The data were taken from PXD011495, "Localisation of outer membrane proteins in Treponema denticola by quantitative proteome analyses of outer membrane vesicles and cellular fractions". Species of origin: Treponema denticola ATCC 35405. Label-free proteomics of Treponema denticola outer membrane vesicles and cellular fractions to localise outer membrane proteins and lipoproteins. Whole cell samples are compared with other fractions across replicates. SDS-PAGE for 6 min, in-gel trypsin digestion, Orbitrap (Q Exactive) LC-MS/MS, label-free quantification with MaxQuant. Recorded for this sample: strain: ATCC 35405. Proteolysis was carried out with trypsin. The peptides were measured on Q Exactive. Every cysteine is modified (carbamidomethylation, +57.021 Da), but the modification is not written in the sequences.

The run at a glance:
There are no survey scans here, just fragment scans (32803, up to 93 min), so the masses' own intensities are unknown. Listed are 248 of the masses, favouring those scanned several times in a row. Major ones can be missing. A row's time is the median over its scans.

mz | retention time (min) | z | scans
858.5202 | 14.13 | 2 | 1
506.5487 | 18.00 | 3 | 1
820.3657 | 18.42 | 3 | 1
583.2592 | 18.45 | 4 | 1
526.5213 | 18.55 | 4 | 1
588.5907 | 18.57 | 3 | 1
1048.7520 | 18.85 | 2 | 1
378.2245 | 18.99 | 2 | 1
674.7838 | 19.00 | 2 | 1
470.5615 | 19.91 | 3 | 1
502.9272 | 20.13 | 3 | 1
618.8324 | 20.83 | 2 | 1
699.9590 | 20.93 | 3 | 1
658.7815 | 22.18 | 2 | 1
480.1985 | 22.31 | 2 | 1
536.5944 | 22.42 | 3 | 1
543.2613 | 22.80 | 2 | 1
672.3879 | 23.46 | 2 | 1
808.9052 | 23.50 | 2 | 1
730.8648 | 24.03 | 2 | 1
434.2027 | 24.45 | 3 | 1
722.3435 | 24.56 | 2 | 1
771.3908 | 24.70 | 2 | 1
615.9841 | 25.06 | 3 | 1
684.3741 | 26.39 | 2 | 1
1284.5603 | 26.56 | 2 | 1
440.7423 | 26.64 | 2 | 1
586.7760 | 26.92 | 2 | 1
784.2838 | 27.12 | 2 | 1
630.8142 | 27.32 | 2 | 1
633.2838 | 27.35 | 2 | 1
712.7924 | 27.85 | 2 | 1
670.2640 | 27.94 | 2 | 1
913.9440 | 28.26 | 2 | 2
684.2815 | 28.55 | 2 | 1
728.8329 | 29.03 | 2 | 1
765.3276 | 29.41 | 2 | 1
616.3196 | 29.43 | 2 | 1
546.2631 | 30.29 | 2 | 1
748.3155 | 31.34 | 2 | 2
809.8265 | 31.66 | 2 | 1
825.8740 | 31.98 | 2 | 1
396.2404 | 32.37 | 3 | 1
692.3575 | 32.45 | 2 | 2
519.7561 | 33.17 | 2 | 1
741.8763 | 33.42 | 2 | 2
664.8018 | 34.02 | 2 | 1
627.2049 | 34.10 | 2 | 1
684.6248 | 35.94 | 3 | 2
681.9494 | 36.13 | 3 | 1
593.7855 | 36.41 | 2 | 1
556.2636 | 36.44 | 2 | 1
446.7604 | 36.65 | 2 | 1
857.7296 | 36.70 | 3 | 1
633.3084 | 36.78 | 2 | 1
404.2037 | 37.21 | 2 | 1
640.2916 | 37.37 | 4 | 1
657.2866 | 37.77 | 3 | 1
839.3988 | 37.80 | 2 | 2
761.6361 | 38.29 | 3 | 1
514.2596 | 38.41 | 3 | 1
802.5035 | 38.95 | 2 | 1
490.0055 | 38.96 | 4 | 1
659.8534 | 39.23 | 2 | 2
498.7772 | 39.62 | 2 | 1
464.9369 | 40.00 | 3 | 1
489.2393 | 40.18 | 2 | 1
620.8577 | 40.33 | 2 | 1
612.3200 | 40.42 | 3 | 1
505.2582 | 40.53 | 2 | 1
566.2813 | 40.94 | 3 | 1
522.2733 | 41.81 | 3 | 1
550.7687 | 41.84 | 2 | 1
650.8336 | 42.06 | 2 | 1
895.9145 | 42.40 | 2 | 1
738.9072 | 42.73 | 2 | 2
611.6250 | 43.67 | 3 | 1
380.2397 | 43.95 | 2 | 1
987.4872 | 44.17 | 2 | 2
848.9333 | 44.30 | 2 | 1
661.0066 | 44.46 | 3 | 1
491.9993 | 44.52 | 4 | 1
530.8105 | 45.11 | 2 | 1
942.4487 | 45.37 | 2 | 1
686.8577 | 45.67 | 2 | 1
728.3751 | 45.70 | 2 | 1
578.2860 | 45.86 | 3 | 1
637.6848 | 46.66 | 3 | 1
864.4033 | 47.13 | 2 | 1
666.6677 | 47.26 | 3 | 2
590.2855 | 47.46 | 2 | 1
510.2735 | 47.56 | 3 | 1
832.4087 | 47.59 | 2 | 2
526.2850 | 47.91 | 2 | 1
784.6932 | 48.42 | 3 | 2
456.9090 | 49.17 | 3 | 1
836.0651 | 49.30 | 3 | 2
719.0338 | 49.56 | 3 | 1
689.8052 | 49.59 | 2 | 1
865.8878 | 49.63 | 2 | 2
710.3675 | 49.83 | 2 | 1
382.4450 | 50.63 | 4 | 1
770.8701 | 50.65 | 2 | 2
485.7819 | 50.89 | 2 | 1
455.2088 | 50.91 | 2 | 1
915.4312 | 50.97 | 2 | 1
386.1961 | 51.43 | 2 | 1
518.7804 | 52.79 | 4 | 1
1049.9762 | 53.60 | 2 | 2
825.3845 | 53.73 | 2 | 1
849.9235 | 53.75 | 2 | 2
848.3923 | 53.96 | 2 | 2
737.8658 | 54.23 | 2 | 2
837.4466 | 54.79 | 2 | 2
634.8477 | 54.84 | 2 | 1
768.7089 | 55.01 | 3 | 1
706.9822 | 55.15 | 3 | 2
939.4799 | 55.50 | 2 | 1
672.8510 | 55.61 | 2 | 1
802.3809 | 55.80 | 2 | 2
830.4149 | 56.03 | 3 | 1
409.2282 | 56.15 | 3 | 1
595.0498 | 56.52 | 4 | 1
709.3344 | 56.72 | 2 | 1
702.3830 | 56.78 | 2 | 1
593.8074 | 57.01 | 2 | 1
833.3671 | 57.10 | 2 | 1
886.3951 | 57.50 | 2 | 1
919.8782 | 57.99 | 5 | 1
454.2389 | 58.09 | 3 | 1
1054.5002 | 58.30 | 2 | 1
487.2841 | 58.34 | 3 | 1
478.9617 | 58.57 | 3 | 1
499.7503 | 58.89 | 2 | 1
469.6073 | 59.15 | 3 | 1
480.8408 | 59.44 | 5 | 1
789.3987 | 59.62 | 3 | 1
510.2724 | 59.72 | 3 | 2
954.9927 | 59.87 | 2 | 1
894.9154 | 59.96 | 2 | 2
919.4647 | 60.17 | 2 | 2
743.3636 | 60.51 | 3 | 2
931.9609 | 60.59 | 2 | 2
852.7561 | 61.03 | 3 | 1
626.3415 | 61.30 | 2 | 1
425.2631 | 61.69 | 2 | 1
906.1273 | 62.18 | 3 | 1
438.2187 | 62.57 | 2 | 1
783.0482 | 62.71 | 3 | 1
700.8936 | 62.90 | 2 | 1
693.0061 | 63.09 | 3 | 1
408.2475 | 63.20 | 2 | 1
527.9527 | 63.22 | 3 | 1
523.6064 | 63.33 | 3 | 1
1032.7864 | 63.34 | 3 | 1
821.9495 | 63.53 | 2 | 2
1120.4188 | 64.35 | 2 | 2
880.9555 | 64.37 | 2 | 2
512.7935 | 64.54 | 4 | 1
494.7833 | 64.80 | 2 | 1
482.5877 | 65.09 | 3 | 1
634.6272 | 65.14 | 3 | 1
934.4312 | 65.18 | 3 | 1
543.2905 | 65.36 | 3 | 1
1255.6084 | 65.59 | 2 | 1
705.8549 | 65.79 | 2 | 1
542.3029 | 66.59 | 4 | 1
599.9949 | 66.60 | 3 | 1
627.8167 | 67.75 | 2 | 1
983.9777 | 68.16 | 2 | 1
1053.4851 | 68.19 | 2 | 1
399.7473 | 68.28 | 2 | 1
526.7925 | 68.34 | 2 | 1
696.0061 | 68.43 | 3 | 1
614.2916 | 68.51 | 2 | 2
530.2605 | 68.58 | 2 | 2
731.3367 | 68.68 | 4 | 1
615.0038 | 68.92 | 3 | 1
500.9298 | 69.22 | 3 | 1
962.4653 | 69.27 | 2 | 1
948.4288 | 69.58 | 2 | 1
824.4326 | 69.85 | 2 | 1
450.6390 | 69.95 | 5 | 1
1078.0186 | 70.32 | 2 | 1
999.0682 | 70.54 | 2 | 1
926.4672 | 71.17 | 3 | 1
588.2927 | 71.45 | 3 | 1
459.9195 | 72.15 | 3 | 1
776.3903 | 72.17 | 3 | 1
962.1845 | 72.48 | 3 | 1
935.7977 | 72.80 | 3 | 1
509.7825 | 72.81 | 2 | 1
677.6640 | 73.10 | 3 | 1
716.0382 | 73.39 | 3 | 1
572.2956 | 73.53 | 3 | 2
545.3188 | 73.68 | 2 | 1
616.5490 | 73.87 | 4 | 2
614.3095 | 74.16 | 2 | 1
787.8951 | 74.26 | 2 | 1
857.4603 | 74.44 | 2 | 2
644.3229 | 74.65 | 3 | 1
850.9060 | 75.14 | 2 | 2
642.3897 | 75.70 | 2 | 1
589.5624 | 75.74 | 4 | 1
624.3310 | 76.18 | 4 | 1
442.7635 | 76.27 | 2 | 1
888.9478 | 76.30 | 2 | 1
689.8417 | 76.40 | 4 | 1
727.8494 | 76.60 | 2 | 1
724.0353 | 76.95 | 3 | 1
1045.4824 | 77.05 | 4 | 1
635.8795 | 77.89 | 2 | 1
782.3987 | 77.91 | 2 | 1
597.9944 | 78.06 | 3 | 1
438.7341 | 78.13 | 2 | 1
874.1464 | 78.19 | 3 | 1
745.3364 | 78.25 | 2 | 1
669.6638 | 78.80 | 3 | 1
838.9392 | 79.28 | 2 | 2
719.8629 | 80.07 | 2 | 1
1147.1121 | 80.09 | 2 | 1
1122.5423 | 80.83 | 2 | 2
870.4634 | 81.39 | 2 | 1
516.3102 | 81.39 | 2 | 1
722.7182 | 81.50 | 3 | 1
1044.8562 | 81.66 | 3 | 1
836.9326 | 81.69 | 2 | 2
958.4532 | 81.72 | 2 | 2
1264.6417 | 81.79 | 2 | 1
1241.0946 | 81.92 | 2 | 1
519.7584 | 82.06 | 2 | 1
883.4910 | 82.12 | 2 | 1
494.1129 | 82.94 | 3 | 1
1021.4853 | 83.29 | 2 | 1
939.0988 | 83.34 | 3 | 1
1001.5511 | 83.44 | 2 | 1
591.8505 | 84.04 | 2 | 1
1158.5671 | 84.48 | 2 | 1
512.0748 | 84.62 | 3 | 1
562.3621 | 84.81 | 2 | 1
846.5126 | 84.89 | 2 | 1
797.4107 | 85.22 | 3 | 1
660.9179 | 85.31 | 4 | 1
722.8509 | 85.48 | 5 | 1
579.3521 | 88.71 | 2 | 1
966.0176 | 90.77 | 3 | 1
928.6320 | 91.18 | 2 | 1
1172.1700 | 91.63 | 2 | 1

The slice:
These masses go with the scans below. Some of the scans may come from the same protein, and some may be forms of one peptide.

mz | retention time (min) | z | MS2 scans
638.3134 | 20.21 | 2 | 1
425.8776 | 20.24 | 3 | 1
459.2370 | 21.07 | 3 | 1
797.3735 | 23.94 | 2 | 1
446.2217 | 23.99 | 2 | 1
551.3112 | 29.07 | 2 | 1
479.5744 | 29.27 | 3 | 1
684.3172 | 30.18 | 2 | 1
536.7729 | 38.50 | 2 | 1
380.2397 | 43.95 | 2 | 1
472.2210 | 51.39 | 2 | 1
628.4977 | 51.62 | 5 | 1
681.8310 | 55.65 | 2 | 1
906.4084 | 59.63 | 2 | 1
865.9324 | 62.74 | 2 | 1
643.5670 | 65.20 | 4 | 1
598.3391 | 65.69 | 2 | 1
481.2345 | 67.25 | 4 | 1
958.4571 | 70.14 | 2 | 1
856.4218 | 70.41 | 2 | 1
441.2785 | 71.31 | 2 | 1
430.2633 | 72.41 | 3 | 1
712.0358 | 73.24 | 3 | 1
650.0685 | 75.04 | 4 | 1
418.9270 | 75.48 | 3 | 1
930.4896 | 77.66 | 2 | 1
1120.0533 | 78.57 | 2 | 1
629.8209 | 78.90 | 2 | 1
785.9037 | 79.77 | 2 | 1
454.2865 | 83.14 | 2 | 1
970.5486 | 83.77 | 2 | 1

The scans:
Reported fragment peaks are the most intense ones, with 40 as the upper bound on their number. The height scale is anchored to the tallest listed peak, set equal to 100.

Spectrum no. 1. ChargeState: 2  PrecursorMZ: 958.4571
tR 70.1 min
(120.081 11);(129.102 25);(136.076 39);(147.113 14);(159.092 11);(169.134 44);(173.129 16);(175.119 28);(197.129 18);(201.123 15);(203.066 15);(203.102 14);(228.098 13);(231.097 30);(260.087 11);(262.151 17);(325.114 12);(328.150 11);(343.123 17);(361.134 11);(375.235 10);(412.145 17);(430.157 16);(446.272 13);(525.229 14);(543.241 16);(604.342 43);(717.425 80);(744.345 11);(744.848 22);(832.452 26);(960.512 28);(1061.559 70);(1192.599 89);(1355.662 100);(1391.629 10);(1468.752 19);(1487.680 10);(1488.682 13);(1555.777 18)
Match: SDGTSLYMTQDIGTAISR
ID confidence: 0.99
Annotation: 175.12 y1 +R, 262.15 y2 +S, 375.24 y3 +I, 446.27 y4 +A, 604.34 y6 +GT, 717.43 y7 +I, 832.45 y8 +D, 960.51 y9 +Q, 1061.56 y10 +T, 1192.60 y11 +M, 1355.66 y12 +Y, 1468.75 y13 +L, 1555.78 y14 +S, 203.07 b2 +SD, 260.09 b3 +G, 361.13 b4 +T, 343.12 b4-H2O, 430.16 b5-H2O, 543.24 b6-H2O, 173.13 internal SL-CO, 201.12 internal SL, 136.08 immonium Y

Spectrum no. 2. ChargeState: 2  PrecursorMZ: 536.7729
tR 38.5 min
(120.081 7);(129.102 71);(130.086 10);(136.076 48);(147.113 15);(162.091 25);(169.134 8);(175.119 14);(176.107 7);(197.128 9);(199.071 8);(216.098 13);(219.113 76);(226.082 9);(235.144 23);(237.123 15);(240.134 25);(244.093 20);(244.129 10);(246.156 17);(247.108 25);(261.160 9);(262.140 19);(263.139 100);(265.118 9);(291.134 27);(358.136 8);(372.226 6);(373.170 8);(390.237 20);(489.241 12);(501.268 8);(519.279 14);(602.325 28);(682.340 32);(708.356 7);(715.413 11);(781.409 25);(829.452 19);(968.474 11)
Match: NENILNEAR
ID confidence: 0.99
Annotation: 175.12 y1 +R, 246.16 y2 +A, 489.24 y4 +NE, 602.33 y5 +L, 715.41 y6 +I, 829.45 y7 +N, 244.09 b2 +NE, 358.14 b3 +N, 226.08 b2-H2O, 216.10 a2

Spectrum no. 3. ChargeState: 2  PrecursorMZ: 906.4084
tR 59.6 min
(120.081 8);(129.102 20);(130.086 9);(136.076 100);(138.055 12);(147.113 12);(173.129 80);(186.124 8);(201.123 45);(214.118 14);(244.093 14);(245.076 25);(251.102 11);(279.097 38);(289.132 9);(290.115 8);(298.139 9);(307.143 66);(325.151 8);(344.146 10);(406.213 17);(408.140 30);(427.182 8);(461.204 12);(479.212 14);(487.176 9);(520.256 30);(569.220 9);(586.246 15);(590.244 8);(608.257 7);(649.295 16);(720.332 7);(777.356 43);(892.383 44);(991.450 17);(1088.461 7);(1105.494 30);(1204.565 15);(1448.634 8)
Match: SLYDEVNVDGAENVCK
ID confidence: 0.99
Annotation: 147.11 y1 +K, 307.14 y2 +C, 406.21 y3 +V, 520.26 y4 +N, 649.30 y5 +E, 720.33 y6 +A, 777.36 y7 +G, 892.38 y8 +D, 991.45 y9 +V, 1105.49 y10 +N, 1204.57 y11 +V, 1448.63 y13 +DE, 201.12 b2 +SL, 479.21 b4 +YD, 608.26 b5 +E, 129.10 y1-H2O, 130.09 y1-NH3, 289.13 y2-H2O, 290.12 y2-NH3, 1088.46 y10-NH3, 461.20 b4-H2O, 590.24 b5-H2O, 173.13 a2, 186.12 internal VN-CO, 214.12 internal VN, 244.09 internal EN, 245.08 internal DE, 251.10 internal YD-CO, 279.10 internal YD, 344.15 internal DEV, 408.14 internal YDE, 136.08 immonium Y

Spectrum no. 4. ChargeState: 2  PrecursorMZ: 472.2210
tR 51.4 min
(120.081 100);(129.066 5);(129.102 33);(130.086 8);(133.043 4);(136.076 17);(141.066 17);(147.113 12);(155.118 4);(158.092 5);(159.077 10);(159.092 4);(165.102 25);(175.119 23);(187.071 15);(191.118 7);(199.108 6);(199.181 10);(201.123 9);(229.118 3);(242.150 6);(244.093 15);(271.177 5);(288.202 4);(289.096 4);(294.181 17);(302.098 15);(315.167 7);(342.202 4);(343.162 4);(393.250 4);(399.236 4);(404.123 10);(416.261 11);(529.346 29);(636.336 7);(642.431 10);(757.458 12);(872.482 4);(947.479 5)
Match: FCGADVFK
ID confidence: 0.99
Annotation: 147.11 y1 +K, 294.18 y2 +F, 393.25 y3 +V, 636.34 y6 +GAD, 129.10 y1-H2O, 130.09 y1-NH3, 244.09 internal GAD, 289.10 internal CGA, 343.16 internal GADV, 404.12 internal CGAD, 120.08 immonium F, 133.04 immonium C(cam)

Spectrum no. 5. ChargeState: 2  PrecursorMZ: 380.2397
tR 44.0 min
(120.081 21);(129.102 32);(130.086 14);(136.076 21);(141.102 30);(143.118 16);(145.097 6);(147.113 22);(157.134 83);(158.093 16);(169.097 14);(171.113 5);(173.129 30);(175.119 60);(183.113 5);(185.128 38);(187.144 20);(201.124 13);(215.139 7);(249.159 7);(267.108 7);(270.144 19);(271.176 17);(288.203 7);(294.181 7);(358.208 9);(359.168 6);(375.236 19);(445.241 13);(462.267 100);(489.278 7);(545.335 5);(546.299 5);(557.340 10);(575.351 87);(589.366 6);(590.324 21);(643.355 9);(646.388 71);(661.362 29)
Match: LAISSIR
ID confidence: 0.98
Annotation: 175.12 y1 +R, 288.20 y2 +I, 375.24 y3 +S, 462.27 y4 +S, 575.35 y5 +I, 646.39 y6 +A, 185.13 b2 +LA, 158.09 y1-NH3, 271.18 y2-NH3, 358.21 y3-NH3, 445.24 y4-NH3, 557.34 y5-H2O, 157.13 a2, 173.13 internal IS-CO, 183.11 internal IS-H2O, 201.12 internal IS

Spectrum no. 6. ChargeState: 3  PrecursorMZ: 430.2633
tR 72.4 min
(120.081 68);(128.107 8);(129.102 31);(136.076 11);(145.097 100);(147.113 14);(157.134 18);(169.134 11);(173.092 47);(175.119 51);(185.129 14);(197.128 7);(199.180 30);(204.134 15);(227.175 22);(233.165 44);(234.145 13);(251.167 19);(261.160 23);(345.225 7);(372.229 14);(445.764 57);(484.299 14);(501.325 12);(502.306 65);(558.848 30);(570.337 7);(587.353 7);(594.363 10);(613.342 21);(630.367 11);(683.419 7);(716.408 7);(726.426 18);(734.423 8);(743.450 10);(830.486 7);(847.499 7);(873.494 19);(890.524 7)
Match: TAILFLEGLRR
ID confidence: 0.99
Annotation: 175.12 y1 +R, 501.33 y4 +GLR, 251.17 y4^2+, 630.37 y5 +E, 743.45 y6 +L, 372.23 y6^2+, 890.52 y7 +F, 445.76 y7^2+, 502.31 y8^2+ +L, 558.85 y9^2+ +I, 594.36 y10^2+ +A, 173.09 b2 +TA, 484.30 y4-NH3, 613.34 y5-NH3, 726.43 y6-NH3, 873.49 y7-NH3, 145.10 a2, 157.13 internal AI-CO, 185.13 internal AI, 199.18 internal IL-CO, 227.18 internal IL, 233.17 internal LF-CO, 261.16 internal LF, 120.08 immonium F

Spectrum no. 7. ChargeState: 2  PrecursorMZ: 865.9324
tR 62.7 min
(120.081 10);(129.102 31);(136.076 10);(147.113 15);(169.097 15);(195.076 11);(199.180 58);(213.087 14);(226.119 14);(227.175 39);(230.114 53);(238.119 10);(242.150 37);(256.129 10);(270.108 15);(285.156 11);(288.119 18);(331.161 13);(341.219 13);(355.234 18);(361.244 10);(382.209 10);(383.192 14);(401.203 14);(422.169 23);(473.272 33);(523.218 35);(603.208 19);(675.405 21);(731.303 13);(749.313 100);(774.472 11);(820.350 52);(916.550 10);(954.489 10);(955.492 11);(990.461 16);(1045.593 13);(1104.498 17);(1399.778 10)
Match: IIADTLNGIAPETCDK
ID confidence: 0.99
Annotation: 147.11 y1 +K, 422.17 y3 +CD, 523.22 y4 +T, 749.31 y6 +PE, 820.35 y7 +A, 990.46 y9 +GI, 1104.50 y10 +N, 227.18 b2 +II, 129.10 y1-H2O, 731.30 y6-H2O, 199.18 a2, 169.10 internal AP, 242.15 internal GIA, 270.11 internal ADT-H2O, 285.16 internal LNG, 288.12 internal ADT, 401.20 internal IADT, 603.21 internal PETCD

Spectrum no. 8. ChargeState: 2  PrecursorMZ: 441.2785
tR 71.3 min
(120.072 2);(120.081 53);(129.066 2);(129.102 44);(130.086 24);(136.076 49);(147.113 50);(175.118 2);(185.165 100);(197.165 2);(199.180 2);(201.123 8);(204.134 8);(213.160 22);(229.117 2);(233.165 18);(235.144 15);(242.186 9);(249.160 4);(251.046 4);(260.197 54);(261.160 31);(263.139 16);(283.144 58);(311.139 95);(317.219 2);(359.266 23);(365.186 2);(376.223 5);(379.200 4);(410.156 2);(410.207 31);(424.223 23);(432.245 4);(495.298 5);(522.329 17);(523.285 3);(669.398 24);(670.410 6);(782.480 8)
Match: VLFYVLK
ID confidence: 0.99
Annotation: 147.11 y1 +K, 260.20 y2 +L, 359.27 y3 +V, 522.33 y4 +Y, 669.40 y5 +F, 782.48 y6 +L, 213.16 b2 +VL, 129.10 y1-H2O, 130.09 y1-NH3, 242.19 y2-H2O, 185.17 a2, 233.17 internal LF-CO, 235.14 internal YV-CO, 261.16 internal LF, 263.14 internal YV, 283.14 internal FY-CO, 311.14 internal FY, 376.22 internal YVL, 410.21 internal FYV, 424.22 internal LFY, 120.08 immonium F, 136.08 immonium Y

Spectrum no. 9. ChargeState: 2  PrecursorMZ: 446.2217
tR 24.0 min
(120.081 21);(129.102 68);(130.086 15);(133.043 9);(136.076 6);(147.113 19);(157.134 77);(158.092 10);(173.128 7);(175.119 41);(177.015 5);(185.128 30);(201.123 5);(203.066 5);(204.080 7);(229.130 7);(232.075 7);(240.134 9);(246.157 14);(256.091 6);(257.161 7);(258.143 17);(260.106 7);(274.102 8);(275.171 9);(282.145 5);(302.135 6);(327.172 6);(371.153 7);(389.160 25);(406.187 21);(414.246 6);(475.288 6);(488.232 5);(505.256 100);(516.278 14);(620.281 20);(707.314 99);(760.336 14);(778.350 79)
Match: IASDVCAR
ID confidence: 0.99
Annotation: 175.12 y1 +R, 246.16 y2 +A, 406.19 y3 +C, 505.26 y4 +V, 620.28 y5 +D, 707.31 y6 +S, 778.35 y7 +A, 185.13 b2 +IA, 158.09 y1-NH3, 229.13 y2-NH3, 389.16 y3-NH3, 488.23 y4-NH3, 302.14 y5-NH3^2+, 760.34 y7-H2O, 157.13 a2, 203.07 internal SD, 204.08 internal CA-CO, 232.08 internal CA, 256.09 internal ASD-H2O, 260.11 internal VC, 274.10 internal ASD, 133.04 immonium C(cam)

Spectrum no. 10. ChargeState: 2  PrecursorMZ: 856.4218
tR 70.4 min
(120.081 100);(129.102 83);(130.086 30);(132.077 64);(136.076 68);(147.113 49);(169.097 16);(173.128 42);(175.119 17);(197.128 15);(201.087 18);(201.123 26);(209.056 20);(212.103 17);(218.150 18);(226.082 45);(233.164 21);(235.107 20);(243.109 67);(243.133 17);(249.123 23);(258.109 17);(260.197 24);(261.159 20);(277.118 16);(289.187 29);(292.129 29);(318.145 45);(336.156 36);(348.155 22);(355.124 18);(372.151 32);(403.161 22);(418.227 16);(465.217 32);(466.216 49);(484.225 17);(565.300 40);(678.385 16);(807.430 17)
Match: NQEQYQLEIFEAAK picked at isotope +1
ID confidence: 0.99
Annotation: 147.11 y1 +K, 218.15 y2 +A, 289.19 y3 +A, 418.23 y4 +E, 565.30 y5 +F, 678.39 y6 +I, 807.43 y7 +E, 243.11 b2 +NQ, 372.15 b3 +E, 129.10 y1-H2O, 130.09 y1-NH3, 201.12 y2-NH3, 226.08 b2-NH3, 355.12 b3-NH3, 201.09 internal EA, 233.16 internal IF-CO, 243.13 internal LE, 249.12 internal FE-CO, 258.11 internal QE, 261.16 internal IF, 277.12 internal FE, 292.13 internal QY, 348.16 internal FEA, 120.08 immonium F, 136.08 immonium Y

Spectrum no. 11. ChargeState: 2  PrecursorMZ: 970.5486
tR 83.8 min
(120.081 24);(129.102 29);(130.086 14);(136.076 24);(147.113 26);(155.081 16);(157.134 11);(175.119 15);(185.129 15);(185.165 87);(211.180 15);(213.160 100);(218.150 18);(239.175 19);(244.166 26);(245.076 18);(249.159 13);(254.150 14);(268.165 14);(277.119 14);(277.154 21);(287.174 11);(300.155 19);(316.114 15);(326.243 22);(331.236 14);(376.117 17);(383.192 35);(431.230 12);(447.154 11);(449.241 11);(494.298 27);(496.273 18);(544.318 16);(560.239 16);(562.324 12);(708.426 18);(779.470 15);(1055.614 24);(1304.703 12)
Match: LVLADEMIYLATLYLAK
ID confidence: 0.99
Annotation: 147.11 y1 +K, 218.15 y2 +A, 331.24 y3 +L, 494.30 y4 +Y, 708.43 y6 +TL, 779.47 y7 +A, 1055.61 y9 +YL, 213.16 b2 +LV, 326.24 b3 +L, 129.10 y1-H2O, 130.09 y1-NH3, 185.17 a2, 157.13 internal LA-CO, 185.13 internal LA, 245.08 internal DE, 249.16 internal IY-CO, 277.15 internal IY, 300.16 internal LAD, 316.11 internal ADE, 376.12 internal DEM, 447.15 internal ADEM, 449.24 internal YLAT, 136.08 immonium Y

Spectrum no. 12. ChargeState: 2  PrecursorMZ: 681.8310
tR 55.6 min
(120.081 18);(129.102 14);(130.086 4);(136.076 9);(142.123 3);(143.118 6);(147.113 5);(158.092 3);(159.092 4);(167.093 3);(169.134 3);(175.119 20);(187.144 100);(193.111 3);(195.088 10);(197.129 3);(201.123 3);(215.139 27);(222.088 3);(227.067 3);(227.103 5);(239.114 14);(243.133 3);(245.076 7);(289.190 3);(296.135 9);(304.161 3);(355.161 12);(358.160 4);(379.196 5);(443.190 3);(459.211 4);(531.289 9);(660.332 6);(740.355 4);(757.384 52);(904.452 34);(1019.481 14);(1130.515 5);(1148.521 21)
Match: TLEDFPEQVER
ID confidence: 0.99
Annotation: 175.12 y1 +R, 304.16 y2 +E, 531.29 y4 +QV, 660.33 y5 +E, 757.38 y6 +P, 379.20 y6^2+, 904.45 y7 +F, 1019.48 y8 +D, 1148.52 y9 +E, 215.14 b2 +TL, 459.21 b4 +ED, 158.09 y1-NH3, 740.36 y6-NH3, 1130.52 y9-H2O, 197.13 b2-H2O, 187.14 a2, 227.07 internal ED-H2O, 227.10 internal PE, 243.13 internal LE, 245.08 internal ED, 355.16 internal PEQ, 358.16 internal LED, 120.08 immonium F

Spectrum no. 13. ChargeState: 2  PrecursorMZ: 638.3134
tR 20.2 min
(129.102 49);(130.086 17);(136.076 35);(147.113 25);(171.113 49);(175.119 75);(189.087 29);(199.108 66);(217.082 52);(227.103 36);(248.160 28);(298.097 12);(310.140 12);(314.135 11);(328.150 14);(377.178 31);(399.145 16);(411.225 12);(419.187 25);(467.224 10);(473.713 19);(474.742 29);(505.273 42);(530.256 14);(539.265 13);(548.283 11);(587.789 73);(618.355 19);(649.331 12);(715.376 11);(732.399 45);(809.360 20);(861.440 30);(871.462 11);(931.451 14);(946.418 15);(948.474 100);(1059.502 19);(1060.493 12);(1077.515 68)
Match: TPESENIKSDR
ID confidence: 0.99
Annotation: 175.12 y1 +R, 377.18 y3 +SD, 505.27 y4 +K, 618.36 y5 +I, 732.40 y6 +N, 861.44 y7 +E, 948.47 y8 +S, 474.74 y8^2+, 1077.52 y9 +E, 539.27 y9^2+, 587.79 y10^2+ +P, 199.11 b2 +TP, 328.15 b3 +E, 715.38 y6-NH3, 931.45 y8-NH3, 1059.50 y9-H2O, 1060.49 y9-NH3, 530.26 y9-H2O^2+, 310.14 b3-H2O, 171.11 a2, 227.10 internal PE, 314.14 internal PES
Likely also present: SEIHCTHYTK (2+, m/z 638.29): 147.11 y1, 217.08 b2, 248.16 y2, 411.23 y3, 467.22 b4, 548.28 y4, 649.33 y5, 809.36 y6, 946.42 y7

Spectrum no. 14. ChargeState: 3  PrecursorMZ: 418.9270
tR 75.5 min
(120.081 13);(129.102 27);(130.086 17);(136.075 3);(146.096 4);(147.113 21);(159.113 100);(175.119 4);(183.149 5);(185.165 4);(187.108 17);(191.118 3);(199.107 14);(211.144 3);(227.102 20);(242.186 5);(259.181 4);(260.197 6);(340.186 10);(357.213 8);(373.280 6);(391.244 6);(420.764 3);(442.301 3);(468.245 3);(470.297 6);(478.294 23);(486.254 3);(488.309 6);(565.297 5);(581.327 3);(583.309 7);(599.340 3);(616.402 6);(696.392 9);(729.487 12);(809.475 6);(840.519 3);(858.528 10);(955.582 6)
Match: SVLPELKDILK
ID confidence: 0.99
Annotation: 147.11 y1 +K, 260.20 y2 +L, 373.28 y3 +I, 488.31 y4 +D, 616.40 y5 +K, 729.49 y6 +L, 858.53 y7 +E, 955.58 y8 +P, 478.29 y8^2+, 187.11 b2 +SV, 129.10 y1-H2O, 130.09 y1-NH3, 242.19 y2-H2O, 470.30 y4-H2O, 840.52 y7-H2O, 420.76 y7-H2O^2+, 159.11 a2, 183.15 internal LP-CO, 199.11 internal PE-CO, 211.14 internal LP, 227.10 internal PE, 340.19 internal LPE, 357.21 internal LKD, 486.25 internal ELKD, 583.31 internal PELKD, 696.39 internal PELKDI

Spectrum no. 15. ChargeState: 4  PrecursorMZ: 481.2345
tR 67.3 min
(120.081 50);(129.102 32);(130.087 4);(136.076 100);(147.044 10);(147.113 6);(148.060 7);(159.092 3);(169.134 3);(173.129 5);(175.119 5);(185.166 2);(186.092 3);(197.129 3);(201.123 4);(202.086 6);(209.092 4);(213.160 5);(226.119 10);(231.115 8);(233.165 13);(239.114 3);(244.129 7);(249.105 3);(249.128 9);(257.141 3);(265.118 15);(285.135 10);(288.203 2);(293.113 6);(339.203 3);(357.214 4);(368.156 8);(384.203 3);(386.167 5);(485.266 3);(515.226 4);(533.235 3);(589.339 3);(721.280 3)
Match: YEFIDKIQDHVFHTE picked at isotope +1
ID confidence: 0.85
Annotation: 148.06 y1 +E, 249.11 y2 +T, 386.17 y3 +H, 533.24 y4 +F, 293.11 b2 +YE, 368.16 y3-H2O, 515.23 y4-H2O, 265.12 a2, 239.11 internal HT, 244.13 internal DK, 257.14 internal FH-CO, 285.14 internal FH, 357.21 internal IDK, 384.20 internal HVF, 120.08 immonium F, 136.08 immonium Y

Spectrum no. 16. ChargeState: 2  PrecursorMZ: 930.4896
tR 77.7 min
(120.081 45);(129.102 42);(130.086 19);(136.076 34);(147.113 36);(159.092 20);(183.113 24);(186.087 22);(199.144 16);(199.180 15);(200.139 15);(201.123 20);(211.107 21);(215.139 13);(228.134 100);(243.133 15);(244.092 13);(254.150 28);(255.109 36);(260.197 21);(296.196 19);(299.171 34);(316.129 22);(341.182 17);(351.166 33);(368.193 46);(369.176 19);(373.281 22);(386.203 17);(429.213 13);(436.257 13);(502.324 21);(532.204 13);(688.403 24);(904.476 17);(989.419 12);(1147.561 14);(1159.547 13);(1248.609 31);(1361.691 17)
Match: LNASLLTNESEWELLK
ID confidence: 0.99
Annotation: 147.11 y1 +K, 260.20 y2 +L, 373.28 y3 +L, 502.32 y4 +E, 688.40 y5 +W, 904.48 y7 +SE, 1147.56 y9 +NE, 1248.61 y10 +T, 1361.69 y11 +L, 228.13 b2 +LN, 299.17 b3 +A, 386.20 b4 +S, 129.10 y1-H2O, 130.09 y1-NH3, 211.11 b2-NH3, 368.19 b4-H2O, 369.18 b4-NH3, 200.14 a2, 183.11 internal SL-H2O, 186.09 internal NA, 201.12 internal SL, 215.14 internal LT, 243.13 internal EL, 244.09 internal NE, 316.13 internal EW, 429.21 internal WEL, 532.20 internal ESEW, 159.09 immonium W

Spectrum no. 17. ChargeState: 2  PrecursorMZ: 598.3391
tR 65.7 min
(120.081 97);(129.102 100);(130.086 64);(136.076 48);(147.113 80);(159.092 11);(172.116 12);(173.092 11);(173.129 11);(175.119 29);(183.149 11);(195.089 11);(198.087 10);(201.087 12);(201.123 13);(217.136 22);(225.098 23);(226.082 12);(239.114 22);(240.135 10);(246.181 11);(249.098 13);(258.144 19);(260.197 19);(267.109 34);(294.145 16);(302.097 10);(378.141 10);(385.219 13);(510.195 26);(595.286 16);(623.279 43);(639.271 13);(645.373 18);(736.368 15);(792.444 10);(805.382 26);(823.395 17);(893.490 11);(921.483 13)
Match: HEENILSLIK
ID confidence: 0.99
Annotation: 147.11 y1 +K, 260.20 y2 +I, 267.11 b2 +HE, 510.20 b4 +EN, 623.28 b5 +I, 736.37 b6 +L, 823.40 b7 +S, 129.10 y1-H2O, 130.09 y1-NH3, 249.10 b2-H2O, 378.14 b3-H2O, 805.38 b7-H2O, 239.11 a2, 595.29 a5

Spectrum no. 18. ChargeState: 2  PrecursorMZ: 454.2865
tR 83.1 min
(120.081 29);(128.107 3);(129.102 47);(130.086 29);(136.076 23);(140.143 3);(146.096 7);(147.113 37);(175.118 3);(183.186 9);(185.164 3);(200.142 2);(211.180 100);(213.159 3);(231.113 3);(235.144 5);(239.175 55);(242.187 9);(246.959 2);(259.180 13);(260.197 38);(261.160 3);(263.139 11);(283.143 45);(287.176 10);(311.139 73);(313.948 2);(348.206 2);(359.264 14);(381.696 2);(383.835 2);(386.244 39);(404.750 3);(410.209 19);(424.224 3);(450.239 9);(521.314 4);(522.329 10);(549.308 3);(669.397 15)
Against scan 8, this peptide measures about 26.02 Da heavier. The peaks in common include that scan's y1, y2, y3, y4 and y5. Moved by the same mass: scan 8's b2 to 239.18.
Match: (+26.02)-VLFYVLK
ID confidence: 0.90
Annotation: 147.11 y1 +K, 260.20 y2 +L, 359.26 y3 +V, 522.33 y4 +Y, 669.40 y5 +F, 239.18 b2 +(+26.02)-VL, 386.24 b3 +F, 549.31 b4 +Y, 129.10 y1-H2O, 130.09 y1-NH3, 242.19 y2-H2O, 211.18 a2, 521.31 a4, 185.16 internal VL-CO, 213.16 internal VL, 235.14 internal YV-CO, 261.16 internal LF, 263.14 internal YV, 283.14 internal FY-CO, 311.14 internal FY, 410.21 internal FYV, 424.22 internal LFY, 120.08 immonium F, 136.08 immonium Y

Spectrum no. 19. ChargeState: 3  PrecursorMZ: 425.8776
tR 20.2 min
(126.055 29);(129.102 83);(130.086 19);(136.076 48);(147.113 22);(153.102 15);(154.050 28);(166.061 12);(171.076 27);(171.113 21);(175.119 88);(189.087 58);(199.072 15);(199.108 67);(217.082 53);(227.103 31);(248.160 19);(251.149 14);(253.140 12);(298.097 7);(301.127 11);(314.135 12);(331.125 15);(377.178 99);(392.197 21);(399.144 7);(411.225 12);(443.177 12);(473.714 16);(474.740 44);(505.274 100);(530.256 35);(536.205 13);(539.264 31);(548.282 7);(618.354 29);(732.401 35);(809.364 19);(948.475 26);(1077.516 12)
The same neutral mass as scan 13, at another charge and at about the same time. Recurring here: that scan's y3, y4, y5, y6, y8, y8^2+, y9 and y9^2+.
Match: TPESENIKSDR
ID confidence: 0.99
Annotation: 175.12 y1 +R, 377.18 y3 +SD, 505.27 y4 +K, 253.14 y4^2+, 618.35 y5 +I, 732.40 y6 +N, 948.48 y8 +SE, 474.74 y8^2+, 1077.52 y9 +E, 539.26 y9^2+, 392.20 y10^3+ +P, 199.11 b2 +TP, 530.26 y9-H2O^2+, 171.11 a2, 189.09 internal ES-CO, 199.07 internal ES-H2O, 217.08 internal ES, 227.10 internal PE, 314.14 internal PES, 331.13 internal SEN, 443.18 internal PESE

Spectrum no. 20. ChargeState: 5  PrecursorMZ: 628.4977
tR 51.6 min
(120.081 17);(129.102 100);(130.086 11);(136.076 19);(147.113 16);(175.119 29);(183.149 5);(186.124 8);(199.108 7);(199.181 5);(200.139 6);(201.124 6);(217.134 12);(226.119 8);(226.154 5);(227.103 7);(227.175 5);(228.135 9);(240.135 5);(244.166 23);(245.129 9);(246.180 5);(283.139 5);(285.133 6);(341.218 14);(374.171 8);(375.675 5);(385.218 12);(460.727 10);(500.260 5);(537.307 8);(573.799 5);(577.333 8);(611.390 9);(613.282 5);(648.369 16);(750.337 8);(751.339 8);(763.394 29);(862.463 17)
Match: no confident match

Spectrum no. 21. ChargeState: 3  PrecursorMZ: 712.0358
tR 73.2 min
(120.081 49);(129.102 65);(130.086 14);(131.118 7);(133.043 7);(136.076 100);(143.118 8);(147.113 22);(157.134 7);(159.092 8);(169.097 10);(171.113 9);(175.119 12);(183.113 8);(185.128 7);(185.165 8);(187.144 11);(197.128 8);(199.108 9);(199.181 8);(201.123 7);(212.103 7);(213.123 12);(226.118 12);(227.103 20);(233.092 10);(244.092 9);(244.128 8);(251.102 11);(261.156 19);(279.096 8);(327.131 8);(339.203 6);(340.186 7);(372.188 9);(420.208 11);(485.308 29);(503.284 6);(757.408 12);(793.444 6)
Match: YDQTLPELEKETALLENK
ID confidence: 0.90
Annotation: 147.11 y1 +K, 261.16 y2 +N, 503.28 y4 +LE, 757.41 y13^2+, 279.10 b2 +YD, 129.10 y1-H2O, 130.09 y1-NH3, 244.13 y2-NH3, 372.19 y3-H2O, 251.10 a2, 340.19 internal LPE, 136.08 immonium Y

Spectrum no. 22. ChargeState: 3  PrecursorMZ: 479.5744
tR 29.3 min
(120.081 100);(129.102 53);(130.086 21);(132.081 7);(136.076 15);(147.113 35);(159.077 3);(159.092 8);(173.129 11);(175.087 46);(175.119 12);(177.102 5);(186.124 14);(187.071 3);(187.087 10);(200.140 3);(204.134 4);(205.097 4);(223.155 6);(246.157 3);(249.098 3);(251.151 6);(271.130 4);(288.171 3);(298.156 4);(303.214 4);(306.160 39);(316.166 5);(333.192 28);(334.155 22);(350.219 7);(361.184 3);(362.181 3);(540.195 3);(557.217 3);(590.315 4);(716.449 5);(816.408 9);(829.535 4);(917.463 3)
Match: FGEGKTPESENIK picked at isotope +1
ID confidence: 0.90
Annotation: 147.11 y1 +K, 590.32 y5, 816.41 y7 +PE, 917.46 y8 +T, 205.10 b2 +FG, 129.10 y1-H2O, 130.09 y1-NH3, 187.09 b2-H2O, 177.10 a2, 557.22 internal PESEN, 120.08 immonium F

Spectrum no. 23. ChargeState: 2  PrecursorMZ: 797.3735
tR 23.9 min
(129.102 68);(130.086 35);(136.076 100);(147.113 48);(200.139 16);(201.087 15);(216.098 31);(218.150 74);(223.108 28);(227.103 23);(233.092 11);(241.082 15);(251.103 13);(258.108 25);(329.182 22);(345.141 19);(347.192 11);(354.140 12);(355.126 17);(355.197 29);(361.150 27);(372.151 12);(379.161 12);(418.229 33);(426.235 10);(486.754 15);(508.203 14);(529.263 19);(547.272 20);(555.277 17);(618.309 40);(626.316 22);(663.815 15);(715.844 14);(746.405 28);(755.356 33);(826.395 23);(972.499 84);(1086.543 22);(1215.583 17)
Match: YSQENPEKAEAEAK
ID confidence: 0.99
Annotation: 147.11 y1 +K, 218.15 y2 +A, 347.19 y3 +E, 418.23 y4 +A, 547.27 y5 +E, 618.31 y6 +A, 746.41 y7 +K, 972.50 y9 +PE, 486.75 y9^2+, 1086.54 y10 +N, 1215.58 y11 +E, 715.84 y13^2+ +SQ, 251.10 b2 +YS, 379.16 b3 +Q, 508.20 b4 +E, 129.10 y1-H2O, 130.09 y1-NH3, 200.14 y2-H2O, 329.18 y3-H2O, 529.26 y5-H2O, 663.82 y12-NH3^2+, 233.09 b2-H2O, 361.15 b3-H2O, 223.11 a2, 201.09 internal AE, 216.10 internal SQ, 227.10 internal PE, 258.11 internal QE, 345.14 internal SQE, 354.14 internal QEN-H2O, 355.20 internal PEK, 372.15 internal QEN, 426.24 internal PEKA, 555.28 internal PEKAE, 626.32 internal PEKAEA, 136.08 immonium Y

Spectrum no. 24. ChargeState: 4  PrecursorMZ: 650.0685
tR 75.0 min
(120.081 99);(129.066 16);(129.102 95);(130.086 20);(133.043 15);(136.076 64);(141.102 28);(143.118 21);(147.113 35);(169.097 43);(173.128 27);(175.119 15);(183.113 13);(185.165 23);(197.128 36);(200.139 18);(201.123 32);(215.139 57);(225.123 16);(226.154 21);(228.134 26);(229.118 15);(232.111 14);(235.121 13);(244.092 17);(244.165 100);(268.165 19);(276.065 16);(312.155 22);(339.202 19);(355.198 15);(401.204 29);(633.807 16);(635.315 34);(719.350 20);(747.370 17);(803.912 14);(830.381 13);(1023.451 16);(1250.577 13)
Match: ELSSSLDCVINLAAEHRDDVEPK
ID confidence: 0.60
Annotation: 147.11 y1 +K, 244.17 y2 +P, 633.81 y11^2+, 747.37 y13^2+ +NL, 803.91 y14^2+ +I, 129.10 y1-H2O, 130.09 y1-NH3, 226.15 y2-H2O, 355.20 y3-H2O, 225.12 b2-H2O, 312.16 b3-H2O, 215.14 a2, 133.04 immonium C(cam)

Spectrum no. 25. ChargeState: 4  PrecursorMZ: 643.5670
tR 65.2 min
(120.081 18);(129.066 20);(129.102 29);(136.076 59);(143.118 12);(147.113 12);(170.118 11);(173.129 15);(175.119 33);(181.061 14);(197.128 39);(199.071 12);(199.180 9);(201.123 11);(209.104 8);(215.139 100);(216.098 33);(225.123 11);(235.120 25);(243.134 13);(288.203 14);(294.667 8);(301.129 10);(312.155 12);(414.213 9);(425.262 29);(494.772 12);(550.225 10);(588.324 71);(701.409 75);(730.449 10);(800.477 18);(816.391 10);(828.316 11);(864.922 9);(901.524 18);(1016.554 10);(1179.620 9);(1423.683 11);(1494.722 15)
Match: EISQTGLNPHAEDYDTVIYHLR
ID confidence: 0.99
Annotation: 175.12 y1 +R, 288.20 y2 +L, 425.26 y3 +H, 588.32 y4 +Y, 294.67 y4^2+, 701.41 y5 +I, 800.48 y6 +V, 901.52 y7 +T, 1016.55 y8 +D, 1179.62 y9 +Y, 1423.68 y11 +ED, 1494.72 y12 +A, 816.39 y13^2+ +H, 864.92 y14^2+ +P, 243.13 b2 +EI, 225.12 b2-H2O, 312.16 b3-H2O, 215.14 a2, 173.13 internal IS-CO, 201.12 internal IS, 209.10 internal HA, 216.10 internal SQ, 235.12 internal PH, 301.13 internal YH, 414.21 internal IYH, 550.23 internal PHAED, 136.08 immonium Y

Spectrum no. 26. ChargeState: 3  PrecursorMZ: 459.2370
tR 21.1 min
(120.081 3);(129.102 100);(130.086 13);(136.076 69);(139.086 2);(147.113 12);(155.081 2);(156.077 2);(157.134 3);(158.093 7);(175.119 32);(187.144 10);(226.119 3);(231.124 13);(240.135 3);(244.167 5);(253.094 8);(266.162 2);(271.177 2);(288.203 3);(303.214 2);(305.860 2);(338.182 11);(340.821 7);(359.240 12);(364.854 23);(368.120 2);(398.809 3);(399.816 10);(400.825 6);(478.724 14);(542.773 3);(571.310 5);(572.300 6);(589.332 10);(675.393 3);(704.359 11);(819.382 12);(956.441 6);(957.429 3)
Match: YKKHDDETALR
ID confidence: 0.99
Annotation: 175.12 y1 +R, 288.20 y2 +L, 359.24 y3 +A, 589.33 y5 +ET, 704.36 y6 +D, 819.38 y7 +D, 956.44 y8 +H, 478.72 y8^2+, 542.77 y9^2+ +K, 158.09 y1-NH3, 271.18 y2-NH3, 572.30 y5-NH3, 253.09 internal HD, 266.16 internal KH, 368.12 internal HDD, 136.08 immonium Y

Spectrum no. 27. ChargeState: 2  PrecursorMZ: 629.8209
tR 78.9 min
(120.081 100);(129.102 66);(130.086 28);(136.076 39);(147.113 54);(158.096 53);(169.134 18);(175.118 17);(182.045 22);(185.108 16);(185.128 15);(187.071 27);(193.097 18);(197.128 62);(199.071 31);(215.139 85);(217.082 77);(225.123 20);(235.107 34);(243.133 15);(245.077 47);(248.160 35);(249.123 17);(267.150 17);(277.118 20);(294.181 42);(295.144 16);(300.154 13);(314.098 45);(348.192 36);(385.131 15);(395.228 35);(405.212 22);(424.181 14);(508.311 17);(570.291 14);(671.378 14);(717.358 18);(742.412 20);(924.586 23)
Match: ELEGLFFEFK
ID confidence: 0.95
Annotation: 147.11 y1 +K, 294.18 y2 +F, 570.29 y4 +FE, 717.36 y5 +F, 243.13 b2 +EL, 129.10 y1-H2O, 130.09 y1-NH3, 405.21 y3-H2O, 225.12 b2-H2O, 215.14 a2, 300.15 internal LEG, 120.08 immonium F

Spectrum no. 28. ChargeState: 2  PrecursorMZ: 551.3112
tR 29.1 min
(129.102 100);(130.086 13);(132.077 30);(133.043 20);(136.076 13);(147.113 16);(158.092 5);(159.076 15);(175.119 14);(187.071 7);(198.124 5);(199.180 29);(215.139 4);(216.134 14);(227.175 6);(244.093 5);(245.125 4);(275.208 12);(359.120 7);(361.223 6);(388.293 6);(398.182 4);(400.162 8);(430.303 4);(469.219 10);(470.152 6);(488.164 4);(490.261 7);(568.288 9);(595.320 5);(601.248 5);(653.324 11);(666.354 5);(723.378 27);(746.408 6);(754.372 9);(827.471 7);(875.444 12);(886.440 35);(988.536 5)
Match: LLENEDIKK
ID confidence: 0.99
Annotation: 147.11 y1 +K, 275.21 y2 +K, 388.29 y3 +I, 746.41 y6 +NED, 875.44 y7 +E, 988.54 y8 +L, 227.18 b2 +LL, 129.10 y1-H2O, 130.09 y1-NH3, 199.18 a2, 359.12 internal NED, 488.16 internal ENED

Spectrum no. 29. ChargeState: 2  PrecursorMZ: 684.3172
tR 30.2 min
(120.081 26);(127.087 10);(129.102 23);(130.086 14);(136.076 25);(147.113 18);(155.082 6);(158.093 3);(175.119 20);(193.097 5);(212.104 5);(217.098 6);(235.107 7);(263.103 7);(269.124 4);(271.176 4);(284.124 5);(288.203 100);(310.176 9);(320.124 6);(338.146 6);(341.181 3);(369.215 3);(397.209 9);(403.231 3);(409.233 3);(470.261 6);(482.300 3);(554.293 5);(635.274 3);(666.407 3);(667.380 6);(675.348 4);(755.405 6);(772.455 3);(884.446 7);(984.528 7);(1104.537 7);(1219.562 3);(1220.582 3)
Match: FDGYEERPPEK picked at isotope +1
ID confidence: 0.99
Annotation: 147.11 y1 +K, 470.26 y4 +PPE, 755.41 y6 +ER, 884.45 y7 +E, 1104.54 y9 +GY, 1219.56 y10 +D, 263.10 b2 +FD, 320.12 b3 +G, 129.10 y1-H2O, 130.09 y1-NH3, 235.11 a2, 120.08 immonium F, 136.08 immonium Y

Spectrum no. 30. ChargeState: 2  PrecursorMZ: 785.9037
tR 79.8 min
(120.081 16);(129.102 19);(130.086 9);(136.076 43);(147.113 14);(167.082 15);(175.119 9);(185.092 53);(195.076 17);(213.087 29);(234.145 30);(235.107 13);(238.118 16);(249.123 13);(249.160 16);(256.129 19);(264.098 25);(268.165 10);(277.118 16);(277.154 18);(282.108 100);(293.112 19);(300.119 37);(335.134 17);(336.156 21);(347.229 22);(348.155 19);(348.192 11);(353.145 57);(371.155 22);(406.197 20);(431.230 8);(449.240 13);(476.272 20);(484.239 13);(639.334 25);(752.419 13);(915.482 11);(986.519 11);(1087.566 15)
Match: DPSALTAYLYELSK
ID confidence: 0.99
Annotation: 147.11 y1 +K, 234.15 y2 +S, 347.23 y3 +L, 476.27 y4 +E, 639.33 y5 +Y, 752.42 y6 +L, 915.48 y7 +Y, 986.52 y8 +A, 1087.57 y9 +T, 213.09 b2 +DP, 300.12 b3 +S, 371.16 b4 +A, 484.24 b5 +L, 129.10 y1-H2O, 130.09 y1-NH3, 449.24 y7-H2O^2+, 195.08 b2-H2O, 282.11 b3-H2O, 353.15 b4-H2O, 185.09 a2, 235.11 internal AY, 238.12 internal PSA-H2O, 249.16 internal YL-CO, 256.13 internal PSA, 277.15 internal YL, 293.11 internal YE, 336.16 internal TAY, 348.19 internal AYL, 406.20 internal LYE, 136.08 immonium Y

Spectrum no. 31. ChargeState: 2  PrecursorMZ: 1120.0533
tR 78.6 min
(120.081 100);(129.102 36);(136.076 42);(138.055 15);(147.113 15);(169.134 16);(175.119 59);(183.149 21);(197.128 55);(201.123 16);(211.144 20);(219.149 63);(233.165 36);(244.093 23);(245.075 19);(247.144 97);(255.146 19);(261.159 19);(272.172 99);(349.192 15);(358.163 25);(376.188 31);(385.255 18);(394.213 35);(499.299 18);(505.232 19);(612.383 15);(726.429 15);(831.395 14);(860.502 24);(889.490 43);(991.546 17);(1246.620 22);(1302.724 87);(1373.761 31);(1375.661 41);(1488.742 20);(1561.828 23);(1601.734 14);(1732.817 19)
Match: FVFIDEIEQNDYNLNIPR
ID confidence: 0.99
Annotation: 175.12 y1 +R, 272.17 y2 +P, 385.26 y3 +I, 499.30 y4 +N, 612.38 y5 +L, 726.43 y6 +N, 889.49 y7 +Y, 1246.62 y10 +QND, 1375.66 y11 +E, 1488.74 y12 +I, 1732.82 y14 +DE, 247.14 b2 +FV, 394.21 b3 +F, 255.15 y2-NH3, 219.15 a2, 183.15 internal IP-CO, 211.14 internal IP, 233.17 internal FI-CO, 245.08 internal DE, 261.16 internal FI, 358.16 internal IDE, 376.19 internal FID, 505.23 internal FIDE, 120.08 immonium F, 136.08 immonium Y

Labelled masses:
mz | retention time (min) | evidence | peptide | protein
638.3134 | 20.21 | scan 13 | TPESENIKSDR | argS
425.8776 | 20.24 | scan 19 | TPESENIKSDR | argS
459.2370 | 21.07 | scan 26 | YKKHDDETALR | hsdM-1
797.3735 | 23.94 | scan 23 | YSQENPEKAEAEAK | argS
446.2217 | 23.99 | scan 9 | IASDVCAR | argS
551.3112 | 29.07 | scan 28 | LLENEDIKK | argS
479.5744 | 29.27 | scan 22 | FGEGKTPESENIK picked at isotope +1 | argS
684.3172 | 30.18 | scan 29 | FDGYEERPPEK picked at isotope +1 | hsdM-1
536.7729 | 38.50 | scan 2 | NENILNEAR | Uncharacterized protein (Q73N56)
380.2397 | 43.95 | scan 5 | LAISSIR | Epimerase/dehydratase, putative (Q73MR8)
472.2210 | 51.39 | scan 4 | FCGADVFK | argS
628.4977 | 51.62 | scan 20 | not assigned | -
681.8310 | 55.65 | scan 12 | TLEDFPEQVER | argS
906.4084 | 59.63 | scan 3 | SLYDEVNVDGAENVCK | Epimerase/dehydratase, putative (Q73MR8)
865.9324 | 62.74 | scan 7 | IIADTLNGIAPETCDK | argS
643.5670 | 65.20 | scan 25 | EISQTGLNPHAEDYDTVIYHLR | Uncharacterized protein (Q73N56)
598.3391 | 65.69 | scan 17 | HEENILSLIK | Uncharacterized protein (Q73N56)
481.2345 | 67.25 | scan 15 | YEFIDKIQDHVFHTE picked at isotope +1 | Epimerase/dehydratase, putative (Q73MR8)
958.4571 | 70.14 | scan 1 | SDGTSLYMTQDIGTAISR | argS
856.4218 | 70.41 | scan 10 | NQEQYQLEIFEAAK picked at isotope +1 | Methyltransferase domain-containing protein (Q73R75)
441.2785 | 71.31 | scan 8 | VLFYVLK | argS
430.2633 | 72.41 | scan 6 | TAILFLEGLRR | Uncharacterized protein (Q73N56)
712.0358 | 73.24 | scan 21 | YDQTLPELEKETALLENK | hsdM-1
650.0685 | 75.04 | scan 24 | ELSSSLDCVINLAAEHRDDVEPK (uncertain) | Epimerase/dehydratase, putative (Q73MR8), if the peptide is right
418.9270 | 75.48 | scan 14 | SVLPELKDILK | Methyltransferase domain-containing protein (Q73R75)
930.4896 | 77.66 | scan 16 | LNASLLTNESEWELLK | argS
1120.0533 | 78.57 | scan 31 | FVFIDEIEQNDYNLNIPR | hsdM-1
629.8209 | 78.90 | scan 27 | ELEGLFFEFK | Methyltransferase domain-containing protein (Q73R75)
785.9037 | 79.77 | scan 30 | DPSALTAYLYELSK | argS
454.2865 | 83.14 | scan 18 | (+26.02)-VLFYVLK | argS
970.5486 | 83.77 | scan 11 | LVLADEMIYLATLYLAK | Uncharacterized protein (Q73N56)

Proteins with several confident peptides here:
- Scans 1, 4, 7, 8, 9, 12, 13, 16, 18, 19, 22, 23, 28 and 30: 12 peptides of Arginine--tRNA ligase (argS, Q73P28). These scans cover residues 11-26, 63-79, 158-165, 186-201, 213-226, 317-334, 357-363, 496-522 and 528-541 of its 590 residues.
- Scans 2, 6, 11, 17 and 25: 5 peptides of Uncharacterized protein (TDE_1300, Q73N56). These scans cover residues 29-38, 49-65, 77-85, 172-193 and 222-232 of its 269 residues.
- Scans 3, 5 and 15: 3 peptides of Epimerase/dehydratase, putative (TDE_1439, Q73MR8). These scans cover residues 79-94, 273-279 and 315-329 of its 329 residues. Scan 24 may belong here too.
- Scans 10, 14 and 27: 3 peptides of Methyltransferase domain-containing protein (TDE_0216, Q73R75). These scans cover residues 45-58, 72-81 and 177-187 of its 411 residues.
- Scans 21, 26, 29 and 31: 4 peptides of site-specific DNA-methyltransferase (adenine-specific) (hsdM-1, Q73QS4). These scans cover residues 250-260, 286-296, 420-437 and 842-859 of its 871 residues.